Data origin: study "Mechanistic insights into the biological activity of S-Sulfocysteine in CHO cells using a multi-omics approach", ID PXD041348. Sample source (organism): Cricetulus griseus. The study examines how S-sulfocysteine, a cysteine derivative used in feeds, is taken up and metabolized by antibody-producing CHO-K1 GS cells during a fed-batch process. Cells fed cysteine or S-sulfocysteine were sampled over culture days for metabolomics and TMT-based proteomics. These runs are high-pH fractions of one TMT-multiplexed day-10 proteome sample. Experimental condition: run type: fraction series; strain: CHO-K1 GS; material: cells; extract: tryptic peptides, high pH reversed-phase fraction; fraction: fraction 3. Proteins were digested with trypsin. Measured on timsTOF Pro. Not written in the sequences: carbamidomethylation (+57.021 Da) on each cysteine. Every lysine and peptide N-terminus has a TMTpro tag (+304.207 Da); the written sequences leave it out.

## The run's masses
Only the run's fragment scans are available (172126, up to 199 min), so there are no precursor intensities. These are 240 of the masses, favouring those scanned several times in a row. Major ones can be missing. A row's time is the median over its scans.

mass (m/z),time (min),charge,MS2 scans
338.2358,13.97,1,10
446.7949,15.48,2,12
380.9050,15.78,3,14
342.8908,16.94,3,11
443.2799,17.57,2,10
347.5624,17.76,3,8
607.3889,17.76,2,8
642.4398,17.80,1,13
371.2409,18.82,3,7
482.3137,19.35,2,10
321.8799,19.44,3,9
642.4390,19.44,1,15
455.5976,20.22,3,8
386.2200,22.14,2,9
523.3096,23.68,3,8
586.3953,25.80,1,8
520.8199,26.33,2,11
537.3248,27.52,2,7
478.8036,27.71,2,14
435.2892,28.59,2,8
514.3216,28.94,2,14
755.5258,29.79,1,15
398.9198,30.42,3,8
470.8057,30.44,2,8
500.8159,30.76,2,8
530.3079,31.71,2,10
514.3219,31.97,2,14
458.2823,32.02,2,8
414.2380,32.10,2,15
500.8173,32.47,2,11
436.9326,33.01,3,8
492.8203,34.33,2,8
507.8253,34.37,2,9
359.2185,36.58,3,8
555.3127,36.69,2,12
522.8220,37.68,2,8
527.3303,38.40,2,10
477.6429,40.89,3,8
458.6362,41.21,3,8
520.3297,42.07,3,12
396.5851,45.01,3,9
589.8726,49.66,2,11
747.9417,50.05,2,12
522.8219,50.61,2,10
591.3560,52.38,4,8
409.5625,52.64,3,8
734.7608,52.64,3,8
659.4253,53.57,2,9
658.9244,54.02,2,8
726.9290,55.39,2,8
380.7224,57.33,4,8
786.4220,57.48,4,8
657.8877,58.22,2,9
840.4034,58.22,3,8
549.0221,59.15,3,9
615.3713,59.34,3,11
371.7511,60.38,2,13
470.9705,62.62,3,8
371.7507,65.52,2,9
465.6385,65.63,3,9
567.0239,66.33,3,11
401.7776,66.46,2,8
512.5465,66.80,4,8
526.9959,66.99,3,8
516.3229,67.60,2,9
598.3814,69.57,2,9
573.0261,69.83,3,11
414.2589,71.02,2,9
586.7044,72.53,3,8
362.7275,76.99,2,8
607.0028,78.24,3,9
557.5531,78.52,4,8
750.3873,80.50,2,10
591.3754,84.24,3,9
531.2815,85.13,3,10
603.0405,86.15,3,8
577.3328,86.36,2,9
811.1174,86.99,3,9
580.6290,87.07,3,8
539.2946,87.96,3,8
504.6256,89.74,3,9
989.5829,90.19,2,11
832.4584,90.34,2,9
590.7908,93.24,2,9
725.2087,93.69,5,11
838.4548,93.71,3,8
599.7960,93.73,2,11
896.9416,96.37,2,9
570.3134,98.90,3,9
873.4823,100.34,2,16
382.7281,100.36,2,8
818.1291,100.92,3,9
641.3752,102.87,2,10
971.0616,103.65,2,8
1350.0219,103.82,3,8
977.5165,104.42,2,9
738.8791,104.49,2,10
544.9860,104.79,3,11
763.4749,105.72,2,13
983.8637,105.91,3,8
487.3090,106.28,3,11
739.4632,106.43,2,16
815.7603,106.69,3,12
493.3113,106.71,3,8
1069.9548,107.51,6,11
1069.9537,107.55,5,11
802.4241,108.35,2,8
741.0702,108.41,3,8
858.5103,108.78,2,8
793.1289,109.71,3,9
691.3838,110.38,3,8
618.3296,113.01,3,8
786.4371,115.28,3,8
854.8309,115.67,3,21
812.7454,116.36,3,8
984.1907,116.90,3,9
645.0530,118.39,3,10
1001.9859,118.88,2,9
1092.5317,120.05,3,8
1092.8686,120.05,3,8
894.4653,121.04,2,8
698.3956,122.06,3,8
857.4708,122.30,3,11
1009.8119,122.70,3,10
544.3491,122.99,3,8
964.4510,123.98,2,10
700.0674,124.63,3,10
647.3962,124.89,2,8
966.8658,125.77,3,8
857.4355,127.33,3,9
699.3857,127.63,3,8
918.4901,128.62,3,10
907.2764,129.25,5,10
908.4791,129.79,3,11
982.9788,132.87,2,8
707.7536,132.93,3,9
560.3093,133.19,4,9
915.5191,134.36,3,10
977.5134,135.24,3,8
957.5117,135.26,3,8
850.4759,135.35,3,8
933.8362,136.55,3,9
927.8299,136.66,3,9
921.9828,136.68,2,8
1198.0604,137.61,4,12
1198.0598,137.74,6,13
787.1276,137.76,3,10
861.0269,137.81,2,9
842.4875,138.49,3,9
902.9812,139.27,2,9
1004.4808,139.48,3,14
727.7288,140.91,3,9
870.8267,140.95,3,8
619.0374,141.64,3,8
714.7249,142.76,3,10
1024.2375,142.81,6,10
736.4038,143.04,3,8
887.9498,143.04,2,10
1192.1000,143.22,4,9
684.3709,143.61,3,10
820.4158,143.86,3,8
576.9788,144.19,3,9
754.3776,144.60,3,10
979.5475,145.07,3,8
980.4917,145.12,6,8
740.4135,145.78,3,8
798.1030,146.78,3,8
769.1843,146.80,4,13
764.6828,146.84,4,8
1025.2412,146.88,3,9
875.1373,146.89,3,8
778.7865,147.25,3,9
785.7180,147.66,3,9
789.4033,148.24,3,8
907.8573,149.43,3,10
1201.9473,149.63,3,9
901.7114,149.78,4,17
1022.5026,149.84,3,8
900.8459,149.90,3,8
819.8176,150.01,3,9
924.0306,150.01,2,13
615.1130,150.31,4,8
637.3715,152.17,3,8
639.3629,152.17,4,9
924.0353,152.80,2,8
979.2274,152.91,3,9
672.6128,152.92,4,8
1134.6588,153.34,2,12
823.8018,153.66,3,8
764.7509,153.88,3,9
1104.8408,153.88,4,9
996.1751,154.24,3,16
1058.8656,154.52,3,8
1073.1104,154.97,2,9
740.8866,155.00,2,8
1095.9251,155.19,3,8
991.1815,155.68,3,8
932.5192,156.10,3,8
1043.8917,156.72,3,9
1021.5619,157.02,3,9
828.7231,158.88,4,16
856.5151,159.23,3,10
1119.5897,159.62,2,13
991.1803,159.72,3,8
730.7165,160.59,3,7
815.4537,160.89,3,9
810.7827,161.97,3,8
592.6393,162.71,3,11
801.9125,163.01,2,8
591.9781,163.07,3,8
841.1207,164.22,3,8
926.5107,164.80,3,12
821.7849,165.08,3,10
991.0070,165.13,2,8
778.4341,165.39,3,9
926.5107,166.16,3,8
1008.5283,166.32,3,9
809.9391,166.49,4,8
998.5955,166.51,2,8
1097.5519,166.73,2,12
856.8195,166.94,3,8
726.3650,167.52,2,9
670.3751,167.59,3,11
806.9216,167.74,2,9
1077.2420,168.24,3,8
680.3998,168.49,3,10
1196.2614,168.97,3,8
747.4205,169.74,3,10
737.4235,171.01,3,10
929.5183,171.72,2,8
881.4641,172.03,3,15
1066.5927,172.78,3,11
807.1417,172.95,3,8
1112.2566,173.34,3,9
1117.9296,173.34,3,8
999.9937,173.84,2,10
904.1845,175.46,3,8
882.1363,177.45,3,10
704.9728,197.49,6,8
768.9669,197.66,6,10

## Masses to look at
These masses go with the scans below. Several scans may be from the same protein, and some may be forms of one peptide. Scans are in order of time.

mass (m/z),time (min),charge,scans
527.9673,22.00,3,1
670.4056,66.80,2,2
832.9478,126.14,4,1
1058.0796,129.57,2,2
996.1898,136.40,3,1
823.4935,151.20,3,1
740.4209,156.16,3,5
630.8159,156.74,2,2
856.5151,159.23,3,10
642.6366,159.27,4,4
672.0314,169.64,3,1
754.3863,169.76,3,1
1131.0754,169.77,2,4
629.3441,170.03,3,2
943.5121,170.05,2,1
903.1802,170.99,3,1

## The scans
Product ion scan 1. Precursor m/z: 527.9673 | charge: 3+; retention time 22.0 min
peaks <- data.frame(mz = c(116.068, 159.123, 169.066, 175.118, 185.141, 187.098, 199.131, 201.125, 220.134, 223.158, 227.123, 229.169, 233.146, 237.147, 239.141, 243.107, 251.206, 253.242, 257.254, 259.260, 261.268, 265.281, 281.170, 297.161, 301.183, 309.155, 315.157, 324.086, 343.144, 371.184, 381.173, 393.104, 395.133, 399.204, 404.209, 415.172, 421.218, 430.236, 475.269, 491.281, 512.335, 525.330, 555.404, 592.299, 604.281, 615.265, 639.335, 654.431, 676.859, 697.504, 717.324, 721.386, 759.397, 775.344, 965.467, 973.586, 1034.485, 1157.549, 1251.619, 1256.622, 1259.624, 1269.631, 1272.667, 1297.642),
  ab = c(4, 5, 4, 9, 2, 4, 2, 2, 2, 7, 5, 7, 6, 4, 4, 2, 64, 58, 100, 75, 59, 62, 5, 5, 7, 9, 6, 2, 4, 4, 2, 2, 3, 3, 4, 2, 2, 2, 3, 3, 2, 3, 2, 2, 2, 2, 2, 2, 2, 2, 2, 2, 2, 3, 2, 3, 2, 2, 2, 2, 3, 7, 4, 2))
Peptide matches: no reliable match

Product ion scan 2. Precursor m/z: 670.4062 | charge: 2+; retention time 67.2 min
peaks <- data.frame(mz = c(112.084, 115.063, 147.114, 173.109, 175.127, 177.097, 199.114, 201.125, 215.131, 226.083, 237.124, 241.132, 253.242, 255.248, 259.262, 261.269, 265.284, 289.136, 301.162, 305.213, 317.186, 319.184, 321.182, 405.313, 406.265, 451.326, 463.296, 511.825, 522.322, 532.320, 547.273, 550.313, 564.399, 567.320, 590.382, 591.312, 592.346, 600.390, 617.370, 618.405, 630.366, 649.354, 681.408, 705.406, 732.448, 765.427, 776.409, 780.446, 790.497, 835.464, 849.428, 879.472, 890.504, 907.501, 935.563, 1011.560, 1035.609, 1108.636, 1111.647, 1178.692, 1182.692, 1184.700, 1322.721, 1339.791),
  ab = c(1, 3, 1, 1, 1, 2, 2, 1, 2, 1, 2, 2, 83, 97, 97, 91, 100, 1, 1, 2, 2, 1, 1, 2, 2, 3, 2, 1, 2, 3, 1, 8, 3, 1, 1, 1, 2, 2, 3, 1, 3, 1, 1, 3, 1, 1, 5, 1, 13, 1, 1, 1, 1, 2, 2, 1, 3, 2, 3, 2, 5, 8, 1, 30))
Peptide matches:
- TGSPELK, probability 65%
- TGSPEIK, probability 25%
Fragment assignments under the best match: 790.497 = y4; 550.313 = b3; 776.409 = b5; 564.399 = y2; 451.326 = y1; 305.213 = tag ion; 406.265 = b1; 522.322 = a3

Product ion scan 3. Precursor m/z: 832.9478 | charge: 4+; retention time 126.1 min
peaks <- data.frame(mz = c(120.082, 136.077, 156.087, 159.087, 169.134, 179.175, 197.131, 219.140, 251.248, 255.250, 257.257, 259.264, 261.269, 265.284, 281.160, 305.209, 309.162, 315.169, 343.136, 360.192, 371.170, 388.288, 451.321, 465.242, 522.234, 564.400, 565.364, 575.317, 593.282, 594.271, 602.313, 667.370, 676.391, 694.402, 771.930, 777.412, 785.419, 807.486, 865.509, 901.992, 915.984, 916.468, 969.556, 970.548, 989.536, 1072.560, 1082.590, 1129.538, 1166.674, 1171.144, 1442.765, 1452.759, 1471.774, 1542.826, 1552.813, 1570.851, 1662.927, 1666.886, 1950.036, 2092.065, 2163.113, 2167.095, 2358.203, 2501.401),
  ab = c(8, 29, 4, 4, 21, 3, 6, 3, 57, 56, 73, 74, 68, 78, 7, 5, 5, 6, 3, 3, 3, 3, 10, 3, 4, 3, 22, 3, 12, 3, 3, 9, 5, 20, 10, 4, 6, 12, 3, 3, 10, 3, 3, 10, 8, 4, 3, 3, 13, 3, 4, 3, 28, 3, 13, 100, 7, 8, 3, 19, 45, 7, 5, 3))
Peptide matches:
- CTTEENKVPYFNAPVYLENK, probability 99%
Fragment assignments: 1570.851 = b8; 2163.113 = b13; 136.077 = immonium Y; 1471.774 = b7; 565.364 = y2; 694.402 = y3; 2092.065 = b12; 1166.674 = y7; 1552.813 = b8-H2O; 807.486 = y4; 970.548 = y5; 451.321 = y1; 915.984 = b10^2; 667.370 = y9-H2O^2; 120.082 = immonium F; 676.391 = y9^2; 777.412 = b8-NH3^2; 522.234 = int. PYFN; 360.192 = int. VPY; 465.242 = b1

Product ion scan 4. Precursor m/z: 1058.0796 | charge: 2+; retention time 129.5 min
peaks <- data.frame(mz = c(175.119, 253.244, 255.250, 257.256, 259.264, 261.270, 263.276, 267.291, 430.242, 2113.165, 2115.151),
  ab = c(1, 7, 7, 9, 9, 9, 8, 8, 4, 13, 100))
Peptide matches:
- LCSGPGIVGNVLVDPSAR, probability 60%
- anything else, probability 40%
Fragment assignments: 2115.151 = prec; 430.242 = y4; 175.119 = y1

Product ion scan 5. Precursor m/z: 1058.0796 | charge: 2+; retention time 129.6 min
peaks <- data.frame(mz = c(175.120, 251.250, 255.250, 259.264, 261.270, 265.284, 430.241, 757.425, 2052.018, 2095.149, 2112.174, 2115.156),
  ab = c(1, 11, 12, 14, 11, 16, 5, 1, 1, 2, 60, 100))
Peptide matches:
- LCSGPGIVGNVLVDPSAR, probability 60%
- anything else, probability 40%
Fragment assignments: 2115.156 = prec; 430.241 = y4; 175.120 = y1; 757.425 = y7

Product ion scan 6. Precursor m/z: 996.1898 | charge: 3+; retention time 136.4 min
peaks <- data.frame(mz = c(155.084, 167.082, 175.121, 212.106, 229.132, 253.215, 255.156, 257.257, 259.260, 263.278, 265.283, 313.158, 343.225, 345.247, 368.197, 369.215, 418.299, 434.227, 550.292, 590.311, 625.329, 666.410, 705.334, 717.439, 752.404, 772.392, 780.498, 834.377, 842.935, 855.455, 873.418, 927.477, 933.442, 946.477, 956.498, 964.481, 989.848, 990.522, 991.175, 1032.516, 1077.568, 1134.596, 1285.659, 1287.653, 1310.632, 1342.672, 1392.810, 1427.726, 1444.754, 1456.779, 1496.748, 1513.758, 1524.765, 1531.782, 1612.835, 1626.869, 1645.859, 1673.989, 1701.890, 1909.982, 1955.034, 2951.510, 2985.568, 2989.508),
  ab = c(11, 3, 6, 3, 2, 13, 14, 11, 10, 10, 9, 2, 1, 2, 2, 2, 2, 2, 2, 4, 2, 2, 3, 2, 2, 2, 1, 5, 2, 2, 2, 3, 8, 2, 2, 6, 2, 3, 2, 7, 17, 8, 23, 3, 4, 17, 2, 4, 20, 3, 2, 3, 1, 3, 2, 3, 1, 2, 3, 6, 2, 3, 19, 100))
Peptide matches:
- IGQNCSIGPNVSLGPGVVVEDGVCVR, probability 99%
Fragment assignments: 1285.659 = y12; 1444.754 = b11; 1342.672 = y13; 1077.568 = b7; 1134.596 = b8; 933.442 = y8; 1032.516 = y9; 964.481 = b6; 175.121 = y1; 1909.982 = y19; 834.377 = y7; 1427.726 = b11-NH3; 590.311 = y5; 1531.782 = b12; 1701.890 = b14; 705.334 = y6; 1626.869 = b13-H2O; 1955.034 = b17; 946.477 = b6-H2O; 418.299 = b1

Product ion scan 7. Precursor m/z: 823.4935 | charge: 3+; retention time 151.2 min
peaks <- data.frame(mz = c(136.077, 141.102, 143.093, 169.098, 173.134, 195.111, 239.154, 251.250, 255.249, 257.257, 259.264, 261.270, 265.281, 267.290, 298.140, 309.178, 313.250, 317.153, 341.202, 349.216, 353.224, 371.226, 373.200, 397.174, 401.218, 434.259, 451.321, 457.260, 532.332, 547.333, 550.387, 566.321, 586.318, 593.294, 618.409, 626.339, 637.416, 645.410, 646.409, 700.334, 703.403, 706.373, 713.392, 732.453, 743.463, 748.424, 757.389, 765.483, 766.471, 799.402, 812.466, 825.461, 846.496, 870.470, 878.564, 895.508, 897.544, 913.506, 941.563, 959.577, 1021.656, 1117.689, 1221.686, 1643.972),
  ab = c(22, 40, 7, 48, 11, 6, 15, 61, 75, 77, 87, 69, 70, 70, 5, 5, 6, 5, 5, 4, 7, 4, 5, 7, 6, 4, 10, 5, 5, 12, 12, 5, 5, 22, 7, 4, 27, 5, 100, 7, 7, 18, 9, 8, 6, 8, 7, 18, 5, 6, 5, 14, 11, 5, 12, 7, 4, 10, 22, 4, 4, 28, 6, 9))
Peptide matches:
- ELVPPTPAEIPAAIQSVK, probability 99%
Fragment assignments: 646.409 = b3; 1117.689 = y8; 637.416 = y3; 941.563 = b6; 593.294 = int. PPTPAE; 765.483 = y4; 878.564 = y5; 550.387 = y2; 451.321 = y1; 618.409 = a3; 743.463 = b4; 298.140 = int. PAE; 434.259 = b1

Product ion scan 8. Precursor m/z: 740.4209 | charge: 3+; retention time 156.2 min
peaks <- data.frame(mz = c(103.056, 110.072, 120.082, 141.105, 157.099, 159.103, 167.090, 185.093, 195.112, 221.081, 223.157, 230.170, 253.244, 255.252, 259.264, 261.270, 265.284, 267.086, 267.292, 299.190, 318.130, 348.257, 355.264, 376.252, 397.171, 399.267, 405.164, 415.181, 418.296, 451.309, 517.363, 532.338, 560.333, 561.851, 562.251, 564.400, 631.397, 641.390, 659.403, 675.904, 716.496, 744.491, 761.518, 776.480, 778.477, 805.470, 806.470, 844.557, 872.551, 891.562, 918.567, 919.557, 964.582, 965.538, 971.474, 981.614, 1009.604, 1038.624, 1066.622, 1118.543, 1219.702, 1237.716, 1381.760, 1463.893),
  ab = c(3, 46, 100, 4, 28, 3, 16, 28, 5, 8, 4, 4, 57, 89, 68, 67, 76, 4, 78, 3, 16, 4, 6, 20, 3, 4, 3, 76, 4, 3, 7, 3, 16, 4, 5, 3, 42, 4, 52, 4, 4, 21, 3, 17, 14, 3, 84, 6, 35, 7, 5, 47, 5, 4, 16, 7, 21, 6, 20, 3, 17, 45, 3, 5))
Peptide matches: no reliable match

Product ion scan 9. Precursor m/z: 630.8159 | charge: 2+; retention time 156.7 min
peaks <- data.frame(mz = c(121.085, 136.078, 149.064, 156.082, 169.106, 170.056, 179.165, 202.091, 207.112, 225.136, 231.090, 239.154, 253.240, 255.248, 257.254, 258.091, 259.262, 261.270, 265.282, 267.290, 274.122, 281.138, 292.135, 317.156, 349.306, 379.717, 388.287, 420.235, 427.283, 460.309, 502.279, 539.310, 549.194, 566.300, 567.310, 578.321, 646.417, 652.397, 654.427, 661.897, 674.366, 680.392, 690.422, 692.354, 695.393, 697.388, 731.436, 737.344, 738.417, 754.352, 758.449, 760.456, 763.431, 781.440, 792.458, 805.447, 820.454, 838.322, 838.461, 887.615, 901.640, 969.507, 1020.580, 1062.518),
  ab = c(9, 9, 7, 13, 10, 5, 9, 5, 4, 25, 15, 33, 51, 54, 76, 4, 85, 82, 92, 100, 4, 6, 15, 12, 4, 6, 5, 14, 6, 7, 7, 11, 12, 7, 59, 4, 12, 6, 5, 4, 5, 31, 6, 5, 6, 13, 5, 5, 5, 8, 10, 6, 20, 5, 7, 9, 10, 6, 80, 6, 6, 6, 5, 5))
Peptide matches:
- DFLTGMCL, probability 99%
Fragment assignments: 838.461 = b5; 567.310 = b2; 680.392 = b3; 763.431 = b4-H2O; 292.135 = y2; 420.235 = b1; 539.310 = a2; 820.454 = b5-H2O; 969.507 = b6; 652.397 = a3; 781.440 = b4; 274.122 = y2-H2O

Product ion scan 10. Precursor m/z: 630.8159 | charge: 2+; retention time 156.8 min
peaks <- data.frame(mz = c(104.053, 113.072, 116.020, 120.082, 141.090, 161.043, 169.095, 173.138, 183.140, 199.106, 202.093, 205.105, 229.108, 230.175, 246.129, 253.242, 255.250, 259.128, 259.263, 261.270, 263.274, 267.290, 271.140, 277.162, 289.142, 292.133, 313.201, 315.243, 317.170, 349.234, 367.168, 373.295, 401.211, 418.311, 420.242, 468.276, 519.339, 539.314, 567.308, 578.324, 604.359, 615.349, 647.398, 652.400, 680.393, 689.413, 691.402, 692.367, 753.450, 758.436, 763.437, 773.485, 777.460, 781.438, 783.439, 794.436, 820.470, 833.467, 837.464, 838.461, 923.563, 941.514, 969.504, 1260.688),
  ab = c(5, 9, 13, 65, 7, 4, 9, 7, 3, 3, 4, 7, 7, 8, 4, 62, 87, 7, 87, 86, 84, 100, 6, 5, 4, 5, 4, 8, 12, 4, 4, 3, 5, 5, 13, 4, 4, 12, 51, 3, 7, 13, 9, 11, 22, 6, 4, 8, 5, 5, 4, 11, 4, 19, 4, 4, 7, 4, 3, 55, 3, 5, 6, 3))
The same precursor as scan 9 and at about the same time. Recurring here: that scan's b1, b2, b3, b4, b5, b6 and y2.
Peptide matches:
- DFLTGMCL, probability 98%
Fragment assignments: 120.082 = immonium F; 838.461 = b5; 567.308 = b2; 680.393 = b3; 781.438 = b4; 420.242 = b1; 539.314 = a2; 652.400 = a3; 969.504 = b6; 292.133 = y2; 753.450 = a4; 104.053 = immonium M; 941.514 = a6; 763.437 = b4-H2O

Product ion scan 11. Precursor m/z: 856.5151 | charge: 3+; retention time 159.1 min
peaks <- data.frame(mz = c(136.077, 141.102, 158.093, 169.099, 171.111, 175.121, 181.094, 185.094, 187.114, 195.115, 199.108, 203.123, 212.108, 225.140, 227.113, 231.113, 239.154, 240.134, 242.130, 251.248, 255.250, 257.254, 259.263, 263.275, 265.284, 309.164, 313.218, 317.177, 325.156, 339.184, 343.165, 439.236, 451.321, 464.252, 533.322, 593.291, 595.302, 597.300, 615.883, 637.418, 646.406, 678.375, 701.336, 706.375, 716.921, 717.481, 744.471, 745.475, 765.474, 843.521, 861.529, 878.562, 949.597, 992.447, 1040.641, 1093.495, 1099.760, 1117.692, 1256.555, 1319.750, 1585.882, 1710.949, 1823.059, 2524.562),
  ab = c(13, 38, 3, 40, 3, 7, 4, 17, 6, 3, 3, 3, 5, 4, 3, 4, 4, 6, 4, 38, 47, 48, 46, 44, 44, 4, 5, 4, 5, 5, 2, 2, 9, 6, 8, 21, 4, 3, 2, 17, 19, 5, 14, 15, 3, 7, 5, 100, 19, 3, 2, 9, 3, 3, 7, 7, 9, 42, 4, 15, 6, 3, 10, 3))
Compared with scan 7, this peptide measures about 99.06 Da heavier. Recurring here: that scan's y1, y3, y4, y5 and y8. Shifted by that mass: that scan's b1 to 533.322 (b2 here), b3 to 745.475 (b4 here), b6 to 1040.641 (b7 here).
Peptide matches:
- VELVPPTPAEIPAAIQSVK, probability 99%
Fragment assignments: 745.475 = b4; 1117.692 = y8; 593.291 = int. PPTPAE; 765.474 = y4; 646.406 = b3; 637.418 = y3; 1319.750 = b10-H2O; 1823.059 = y15; 878.562 = y5; 451.321 = y1; 533.322 = b2; 1040.641 = b7; 717.481 = a4; 240.134 = int. PAA; 464.252 = int. PPTPA; 949.597 = y6; 861.529 = y5-NH3; 615.883 = y9^2

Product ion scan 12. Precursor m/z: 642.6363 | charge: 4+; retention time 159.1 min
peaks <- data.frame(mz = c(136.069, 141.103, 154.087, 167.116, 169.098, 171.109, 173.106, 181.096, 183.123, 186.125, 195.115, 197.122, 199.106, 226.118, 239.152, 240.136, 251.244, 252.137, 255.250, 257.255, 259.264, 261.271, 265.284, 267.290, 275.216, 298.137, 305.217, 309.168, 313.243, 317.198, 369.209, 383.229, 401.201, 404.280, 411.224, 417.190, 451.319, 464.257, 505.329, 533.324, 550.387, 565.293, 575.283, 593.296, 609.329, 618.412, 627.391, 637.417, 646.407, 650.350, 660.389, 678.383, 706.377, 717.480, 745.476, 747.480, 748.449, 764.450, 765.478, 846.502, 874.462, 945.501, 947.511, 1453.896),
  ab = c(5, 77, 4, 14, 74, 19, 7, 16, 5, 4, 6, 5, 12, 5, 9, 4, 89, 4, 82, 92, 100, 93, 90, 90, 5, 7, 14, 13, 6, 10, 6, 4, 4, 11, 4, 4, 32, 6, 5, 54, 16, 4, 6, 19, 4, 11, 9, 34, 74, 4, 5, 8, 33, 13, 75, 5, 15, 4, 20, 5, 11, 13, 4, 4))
Same neutral mass as scan 11, in a different charge state and at about the same time. The peaks in common include that scan's b2, b3, b4, y1, y3 and y4.
Peptide matches:
- VELVPPTPAEIPAAIQSVK, probability 99%
Fragment assignments: 745.476 = b4; 646.407 = b3; 533.324 = b2; 637.417 = y3; 451.319 = y1; 765.478 = y4; 550.387 = y2; 748.449 = y4-NH3; 717.480 = a4; 404.280 = b1; 618.412 = a3; 298.137 = int. PAE; 505.329 = a2; 411.224 = int. PAEI; 240.136 = int. PAA; 764.450 = y12^2

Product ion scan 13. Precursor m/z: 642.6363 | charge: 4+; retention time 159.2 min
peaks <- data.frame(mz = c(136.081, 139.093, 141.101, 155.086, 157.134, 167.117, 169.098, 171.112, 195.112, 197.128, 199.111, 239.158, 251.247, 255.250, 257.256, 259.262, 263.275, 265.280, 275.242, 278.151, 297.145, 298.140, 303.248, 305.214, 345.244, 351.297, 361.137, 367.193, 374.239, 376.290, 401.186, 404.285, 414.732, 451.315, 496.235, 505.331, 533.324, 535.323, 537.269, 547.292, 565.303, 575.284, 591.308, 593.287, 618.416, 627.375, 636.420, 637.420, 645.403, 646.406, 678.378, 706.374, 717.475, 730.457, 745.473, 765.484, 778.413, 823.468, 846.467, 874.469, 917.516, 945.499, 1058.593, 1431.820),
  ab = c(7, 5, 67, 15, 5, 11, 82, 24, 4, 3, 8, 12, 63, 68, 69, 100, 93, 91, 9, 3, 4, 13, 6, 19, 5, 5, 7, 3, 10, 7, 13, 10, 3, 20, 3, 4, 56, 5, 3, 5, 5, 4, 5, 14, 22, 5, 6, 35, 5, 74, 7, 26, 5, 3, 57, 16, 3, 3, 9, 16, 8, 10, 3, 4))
Same precursor as scan 12 and at about the same time. Recurring here: that scan's b1, b2, b3, b4, y1, y3 and y4.
Peptide matches:
- VELVPPTPAEIPAAIQSVK, probability 90%
Fragment assignments: 646.406 = b3; 745.473 = b4; 533.324 = b2; 637.420 = y3; 618.416 = a3; 451.315 = y1; 305.214 = tag ion; 765.484 = y4; 593.287 = int. PPTPAE; 298.140 = int. PAE; 404.285 = b1; 374.239 = y4-H2O^2; 376.290 = a1; 505.331 = a2; 496.235 = int. PTPAE

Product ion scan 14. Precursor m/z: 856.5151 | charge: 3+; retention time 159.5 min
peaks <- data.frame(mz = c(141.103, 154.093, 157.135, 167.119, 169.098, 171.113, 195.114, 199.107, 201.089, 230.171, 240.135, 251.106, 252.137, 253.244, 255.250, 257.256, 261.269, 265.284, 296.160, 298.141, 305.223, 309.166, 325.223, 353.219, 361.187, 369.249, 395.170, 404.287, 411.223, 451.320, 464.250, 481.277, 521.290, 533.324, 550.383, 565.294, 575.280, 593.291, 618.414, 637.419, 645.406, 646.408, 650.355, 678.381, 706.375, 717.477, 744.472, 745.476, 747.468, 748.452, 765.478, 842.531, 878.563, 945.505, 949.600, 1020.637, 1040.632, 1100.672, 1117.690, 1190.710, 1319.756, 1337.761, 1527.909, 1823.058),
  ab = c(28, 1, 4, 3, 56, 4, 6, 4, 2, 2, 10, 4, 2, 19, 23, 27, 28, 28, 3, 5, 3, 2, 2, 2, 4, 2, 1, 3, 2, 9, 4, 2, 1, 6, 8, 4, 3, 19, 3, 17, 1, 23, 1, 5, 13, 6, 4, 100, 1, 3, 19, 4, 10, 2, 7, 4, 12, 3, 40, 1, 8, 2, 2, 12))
Same precursor as scan 11 and at about the same time. Recurring here: that scan's b7, y1, y3, y4, y5, y6, y8 and y15.
Peptide matches:
- VELVPPTPAEIPAAIQSVK, probability 99%
Fragment assignments: 745.476 = b4; 169.098 = int. PA; 1117.690 = y8; 141.103 = int. PA-CO; 646.408 = b3; 593.291 = int. PPTPAE; 765.478 = y4; 637.419 = y3; 1040.632 = b7; 1823.058 = y15; 878.563 = y5; 240.135 = int. PAA; 451.320 = y1; 1319.756 = b10-H2O; 550.383 = y2; 949.600 = y6; 195.114 = int. PP; 533.324 = b2; 298.141 = int. PAE; 464.250 = int. PPTPA; 171.113 = int. PT-CO; 842.531 = b5; 199.107 = int. PT; 1020.637 = y7; 167.119 = int. PP-CO; 618.414 = a3; 748.452 = y4-NH3; 296.160 = int. PPT; 1100.672 = y8-NH3; 404.287 = b1; 1527.909 = y12; 411.223 = int. PAEI; 353.219 = int. IPAA; 1337.761 = b10; 201.089 = int. AE; 481.277 = int. PAAIQ; 1190.710 = b9-H2O; 747.468 = y4-H2O

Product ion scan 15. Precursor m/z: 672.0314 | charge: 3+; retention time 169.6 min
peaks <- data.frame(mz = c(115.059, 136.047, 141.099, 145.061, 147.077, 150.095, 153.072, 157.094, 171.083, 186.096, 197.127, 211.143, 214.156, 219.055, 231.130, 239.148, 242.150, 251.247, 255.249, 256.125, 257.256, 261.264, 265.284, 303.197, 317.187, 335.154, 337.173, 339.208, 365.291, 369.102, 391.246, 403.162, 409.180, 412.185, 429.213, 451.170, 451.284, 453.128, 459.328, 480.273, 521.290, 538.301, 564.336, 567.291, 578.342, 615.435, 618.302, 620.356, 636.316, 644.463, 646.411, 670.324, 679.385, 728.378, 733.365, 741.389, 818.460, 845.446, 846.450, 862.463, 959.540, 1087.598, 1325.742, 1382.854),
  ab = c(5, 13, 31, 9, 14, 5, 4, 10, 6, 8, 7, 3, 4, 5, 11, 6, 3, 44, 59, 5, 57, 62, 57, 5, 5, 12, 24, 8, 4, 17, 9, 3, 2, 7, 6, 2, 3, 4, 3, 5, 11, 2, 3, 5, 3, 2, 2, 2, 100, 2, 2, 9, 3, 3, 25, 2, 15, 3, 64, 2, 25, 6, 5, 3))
Peptide matches:
- TDDPLLQLLQGSPANQ, probability 99%
Fragment assignments: 636.316 = b3; 846.450 = b5; 733.365 = b4; 959.540 = b6; 818.460 = a5; 147.077 = y1; 521.290 = b2; 412.185 = y4-NH3; 429.213 = y4; 1087.598 = b7; 618.302 = b3-H2O

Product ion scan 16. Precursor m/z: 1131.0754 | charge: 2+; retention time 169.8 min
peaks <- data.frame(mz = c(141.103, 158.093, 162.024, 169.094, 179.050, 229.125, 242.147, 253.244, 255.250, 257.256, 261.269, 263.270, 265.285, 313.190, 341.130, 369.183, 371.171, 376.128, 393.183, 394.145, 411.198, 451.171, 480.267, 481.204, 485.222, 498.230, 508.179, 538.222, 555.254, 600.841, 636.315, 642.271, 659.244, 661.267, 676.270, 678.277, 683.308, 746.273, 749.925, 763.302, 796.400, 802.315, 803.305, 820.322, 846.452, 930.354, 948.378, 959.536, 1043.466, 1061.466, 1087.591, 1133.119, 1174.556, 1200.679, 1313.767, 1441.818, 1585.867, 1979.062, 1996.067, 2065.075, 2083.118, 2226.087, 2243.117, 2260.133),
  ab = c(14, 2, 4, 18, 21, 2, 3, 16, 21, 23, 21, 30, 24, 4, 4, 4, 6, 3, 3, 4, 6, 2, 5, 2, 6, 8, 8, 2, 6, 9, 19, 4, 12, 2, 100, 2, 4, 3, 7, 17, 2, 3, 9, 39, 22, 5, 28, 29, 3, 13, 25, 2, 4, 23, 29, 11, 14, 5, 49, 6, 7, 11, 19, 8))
Against scan 15, this peptide measures about 247.06 Da heavier. The peaks in common include scan 15's b3, b5, b6 and b7. Shifted by that mass: scan 15's y1 to 394.145 (y3 here), y4 to 676.270 (y6 here).
Peptide matches:
- TDDPLLQLLQGSPANQSC, probability 99%
Fragment assignments: 676.270 = y6; 1996.067 = b16; 820.322 = y8; 1313.767 = b9; 959.536 = b6; 948.378 = y9; 1087.591 = b7; 1200.679 = b8; 846.452 = b5; 179.050 = y1; 636.315 = b3; 763.302 = y7; 1585.867 = b12; 1061.466 = y10; 659.244 = y6-NH3; 1441.818 = b10; 803.305 = y8-NH3; 498.230 = int. PANQS; 508.179 = y4; 2083.118 = b17; 411.198 = int. PANQ; 2065.075 = b17-H2O; 1979.062 = b16-NH3; 394.145 = y3; 1174.556 = y11; 746.273 = y7-NH3; 1043.466 = y10-H2O; 376.128 = y3-H2O; 802.315 = y8-H2O

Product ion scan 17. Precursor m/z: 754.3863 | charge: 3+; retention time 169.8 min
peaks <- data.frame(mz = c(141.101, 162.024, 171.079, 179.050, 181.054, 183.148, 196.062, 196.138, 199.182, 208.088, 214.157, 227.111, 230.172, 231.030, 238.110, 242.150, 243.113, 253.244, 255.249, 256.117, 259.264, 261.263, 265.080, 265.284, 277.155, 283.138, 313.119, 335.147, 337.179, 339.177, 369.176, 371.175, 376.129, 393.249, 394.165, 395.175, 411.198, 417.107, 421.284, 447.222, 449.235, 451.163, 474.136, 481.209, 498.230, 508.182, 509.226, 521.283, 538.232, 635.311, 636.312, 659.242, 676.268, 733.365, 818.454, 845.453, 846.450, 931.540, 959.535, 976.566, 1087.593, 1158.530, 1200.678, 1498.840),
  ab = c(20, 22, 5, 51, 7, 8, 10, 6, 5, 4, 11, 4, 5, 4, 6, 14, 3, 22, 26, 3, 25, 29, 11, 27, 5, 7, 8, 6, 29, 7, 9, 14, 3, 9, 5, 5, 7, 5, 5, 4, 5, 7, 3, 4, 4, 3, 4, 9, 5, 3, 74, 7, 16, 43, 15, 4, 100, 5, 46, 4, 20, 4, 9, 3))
Same neutral mass as scan 16, in a different charge state and at about the same time. The peaks in common include that scan's b3, b5, b6, b7, b8, y1, y4 and y6.
Peptide matches:
- TDDPLLQLLQGSPANQSC, probability 99%
Fragment assignments: 846.450 = b5; 636.312 = b3; 179.050 = y1; 959.535 = b6; 733.365 = b4; 1087.593 = b7; 676.268 = y6; 818.454 = a5; 242.150 = int. LQ; 1200.678 = b8; 521.283 = b2; 659.242 = y6-NH3; 283.138 = int. PAN; 411.198 = int. PANQ; 931.540 = a6; 498.230 = int. PANQS; 1498.840 = b11; 376.129 = y3-H2O; 508.182 = y4

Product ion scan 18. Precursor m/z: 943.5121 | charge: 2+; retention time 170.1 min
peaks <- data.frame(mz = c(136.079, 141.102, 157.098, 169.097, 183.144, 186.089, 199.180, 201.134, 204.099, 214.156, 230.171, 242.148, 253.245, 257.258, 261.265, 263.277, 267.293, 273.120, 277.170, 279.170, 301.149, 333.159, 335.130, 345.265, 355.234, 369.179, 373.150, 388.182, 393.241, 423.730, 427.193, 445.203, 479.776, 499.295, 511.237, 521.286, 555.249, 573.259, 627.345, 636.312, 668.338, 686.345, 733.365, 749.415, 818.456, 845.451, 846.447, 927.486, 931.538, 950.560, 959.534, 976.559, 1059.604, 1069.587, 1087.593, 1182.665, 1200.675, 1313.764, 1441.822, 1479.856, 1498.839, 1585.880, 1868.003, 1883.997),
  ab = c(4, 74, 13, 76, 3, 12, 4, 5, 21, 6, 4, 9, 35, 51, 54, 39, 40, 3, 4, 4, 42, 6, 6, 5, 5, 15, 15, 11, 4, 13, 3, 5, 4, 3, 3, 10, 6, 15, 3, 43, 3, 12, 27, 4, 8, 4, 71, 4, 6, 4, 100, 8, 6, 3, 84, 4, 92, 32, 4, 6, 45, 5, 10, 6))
Compared with scan 15, the neutral mass is about 128.06 Da lighter. Shared peaks include scan 15's b2, b3, b4, b5, b6 and b7. Moved by the same mass: that scan's y4 to 301.149 (y3 here).
Peptide matches:
- TDDPLLQLLQGSPAN, probability 99%
Fragment assignments: 959.534 = b6; 1200.675 = b8; 1087.593 = b7; 169.097 = int. PA; 141.102 = int. PA-CO; 846.447 = b5; 1498.839 = b11; 636.312 = b3; 301.149 = y3; 1313.764 = b9; 733.365 = b4; 204.099 = y2; 573.259 = y6; 686.345 = y7; 388.182 = y4; 521.286 = b2; 242.148 = int. LQ; 818.456 = a5; 555.249 = y6-H2O; 214.156 = int. LQ-CO; 1059.604 = a7; 931.538 = a6; 355.234 = int. LLQ; 1585.880 = b12; 445.203 = y5; 927.486 = y9; 1182.665 = b8-H2O; 1441.822 = b10; 273.120 = int. QGS; 1069.587 = b7-H2O; 668.338 = y7-H2O; 427.193 = y5-H2O

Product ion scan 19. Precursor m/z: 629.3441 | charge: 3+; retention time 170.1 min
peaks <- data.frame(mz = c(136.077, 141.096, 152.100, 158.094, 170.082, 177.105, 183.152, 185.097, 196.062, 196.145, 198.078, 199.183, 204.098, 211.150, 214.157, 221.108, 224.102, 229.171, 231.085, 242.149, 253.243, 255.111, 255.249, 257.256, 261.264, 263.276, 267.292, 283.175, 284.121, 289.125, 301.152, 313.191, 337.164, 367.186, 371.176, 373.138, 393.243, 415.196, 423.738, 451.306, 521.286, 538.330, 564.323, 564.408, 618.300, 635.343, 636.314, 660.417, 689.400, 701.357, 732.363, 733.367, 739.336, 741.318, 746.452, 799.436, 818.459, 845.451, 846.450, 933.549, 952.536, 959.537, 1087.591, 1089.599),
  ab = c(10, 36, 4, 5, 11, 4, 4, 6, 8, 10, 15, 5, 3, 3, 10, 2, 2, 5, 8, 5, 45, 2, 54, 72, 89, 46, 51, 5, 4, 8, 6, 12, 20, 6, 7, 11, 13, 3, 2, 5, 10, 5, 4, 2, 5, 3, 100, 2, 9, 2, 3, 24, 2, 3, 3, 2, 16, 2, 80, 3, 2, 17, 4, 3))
Same neutral mass as scan 18, at another charge and at about the same time. Recurring here: scan 18's b2, b3, b4, b5, b6, b7, y2 and y3.
Peptide matches:
- TDDPLLQLLQGSPAN, probability 99%
Fragment assignments: 636.314 = b3; 846.450 = b5; 733.367 = b4; 959.537 = b6; 818.459 = a5; 521.286 = b2; 301.152 = y3; 618.300 = b3-H2O; 1087.591 = b7; 284.121 = y3-NH3; 204.098 = y2; 799.436 = y8

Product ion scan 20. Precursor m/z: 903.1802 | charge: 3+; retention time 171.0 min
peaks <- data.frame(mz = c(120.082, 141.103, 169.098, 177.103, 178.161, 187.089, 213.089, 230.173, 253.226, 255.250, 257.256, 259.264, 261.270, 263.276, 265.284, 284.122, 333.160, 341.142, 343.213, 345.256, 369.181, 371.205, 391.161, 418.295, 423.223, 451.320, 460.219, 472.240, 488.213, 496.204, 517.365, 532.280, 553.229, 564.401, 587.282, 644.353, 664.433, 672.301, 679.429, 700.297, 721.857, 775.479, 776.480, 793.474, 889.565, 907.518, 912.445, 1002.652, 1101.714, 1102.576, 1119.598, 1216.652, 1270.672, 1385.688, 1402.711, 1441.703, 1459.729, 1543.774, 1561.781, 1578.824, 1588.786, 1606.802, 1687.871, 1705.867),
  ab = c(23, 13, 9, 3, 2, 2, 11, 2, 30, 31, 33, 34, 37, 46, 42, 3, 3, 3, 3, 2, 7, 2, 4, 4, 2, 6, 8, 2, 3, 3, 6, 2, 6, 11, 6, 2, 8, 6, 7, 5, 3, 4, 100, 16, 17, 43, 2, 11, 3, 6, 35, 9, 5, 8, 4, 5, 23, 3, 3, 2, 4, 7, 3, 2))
Peptide matches:
- IVFENPDPADGFVLIPDLK, probability 99%
Fragment assignments: 776.480 = y4; 907.518 = b5; 1119.598 = b7; 1459.729 = b11; 120.082 = immonium F; 889.565 = y5; 793.474 = b4; 141.103 = int. PA-CO; 564.401 = y2; 1002.652 = y6; 1216.652 = b8; 169.098 = int. PA; 664.433 = b3; 1385.688 = b10-NH3; 1606.802 = b12; 679.429 = y3; 451.320 = y1; 517.365 = b2; 587.282 = int. PADGFV; 1102.576 = b7-NH3; 1402.711 = b10; 1588.786 = b12-H2O; 391.161 = int. FEN; 418.295 = b1; 341.142 = int. ENP; 1687.871 = b13-H2O; 284.122 = int. DPA; 488.213 = int. FENP; 1101.714 = y7; 496.204 = int. PDPAD; 1705.867 = b13

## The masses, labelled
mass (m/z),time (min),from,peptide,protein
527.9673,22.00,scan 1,unlabelled,-
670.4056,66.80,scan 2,TGSPELK (I or L uncertain),Dcps
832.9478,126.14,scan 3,CTTEENKVPYFNAPVYLENK,Visual pigment-like receptor peropsin (A0A061ILW0)
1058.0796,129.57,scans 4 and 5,LCSGPGIVGNVLVDPSAR (uncertain),"Gmppb, if the peptide is right"
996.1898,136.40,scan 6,IGQNCSIGPNVSLGPGVVVEDGVCVR,Gmppb
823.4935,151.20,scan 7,ELVPPTPAEIPAAIQSVK,Histone-lysine N-methyltransferase 2A (A0A061I640)
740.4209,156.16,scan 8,unlabelled,-
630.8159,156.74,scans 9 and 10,DFLTGMCL,Gmppb
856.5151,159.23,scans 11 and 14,VELVPPTPAEIPAAIQSVK,Histone-lysine N-methyltransferase 2A (A0A061I640)
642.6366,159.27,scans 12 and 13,VELVPPTPAEIPAAIQSVK,Histone-lysine N-methyltransferase 2A (A0A061I640)
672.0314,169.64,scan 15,TDDPLLQLLQGSPANQ,Dcps
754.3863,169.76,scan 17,TDDPLLQLLQGSPANQSC,Dcps
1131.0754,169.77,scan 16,TDDPLLQLLQGSPANQSC,Dcps
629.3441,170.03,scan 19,TDDPLLQLLQGSPAN,Dcps
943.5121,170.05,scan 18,TDDPLLQLLQGSPAN,Dcps
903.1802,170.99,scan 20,IVFENPDPADGFVLIPDLK,Dcps

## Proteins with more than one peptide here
- Scans 2, 15, 16, 17, 18, 19 and 20: 5 peptides of m7GpppX diphosphatase (Dcps, G3HFJ1). These scans cover residues 98-104, 188-206 and 322-339 of its 339 residues.
- Scans 6, 9 and 10: 2 peptides of Mannose-1-phosphate guanylyltransferase catalytic subunit beta (Gmppb, A0A9J7FWS1). These scans cover residues 257-264 and 295-320 of its 393 residues. Scans 4 and 5 may belong here too.
- Scans 7, 11, 12, 13 and 14: 2 peptides of Histone-lysine N-methyltransferase 2A (H671_4g12979, A0A061I640). These scans cover residues 798-816 of its 4854 residues.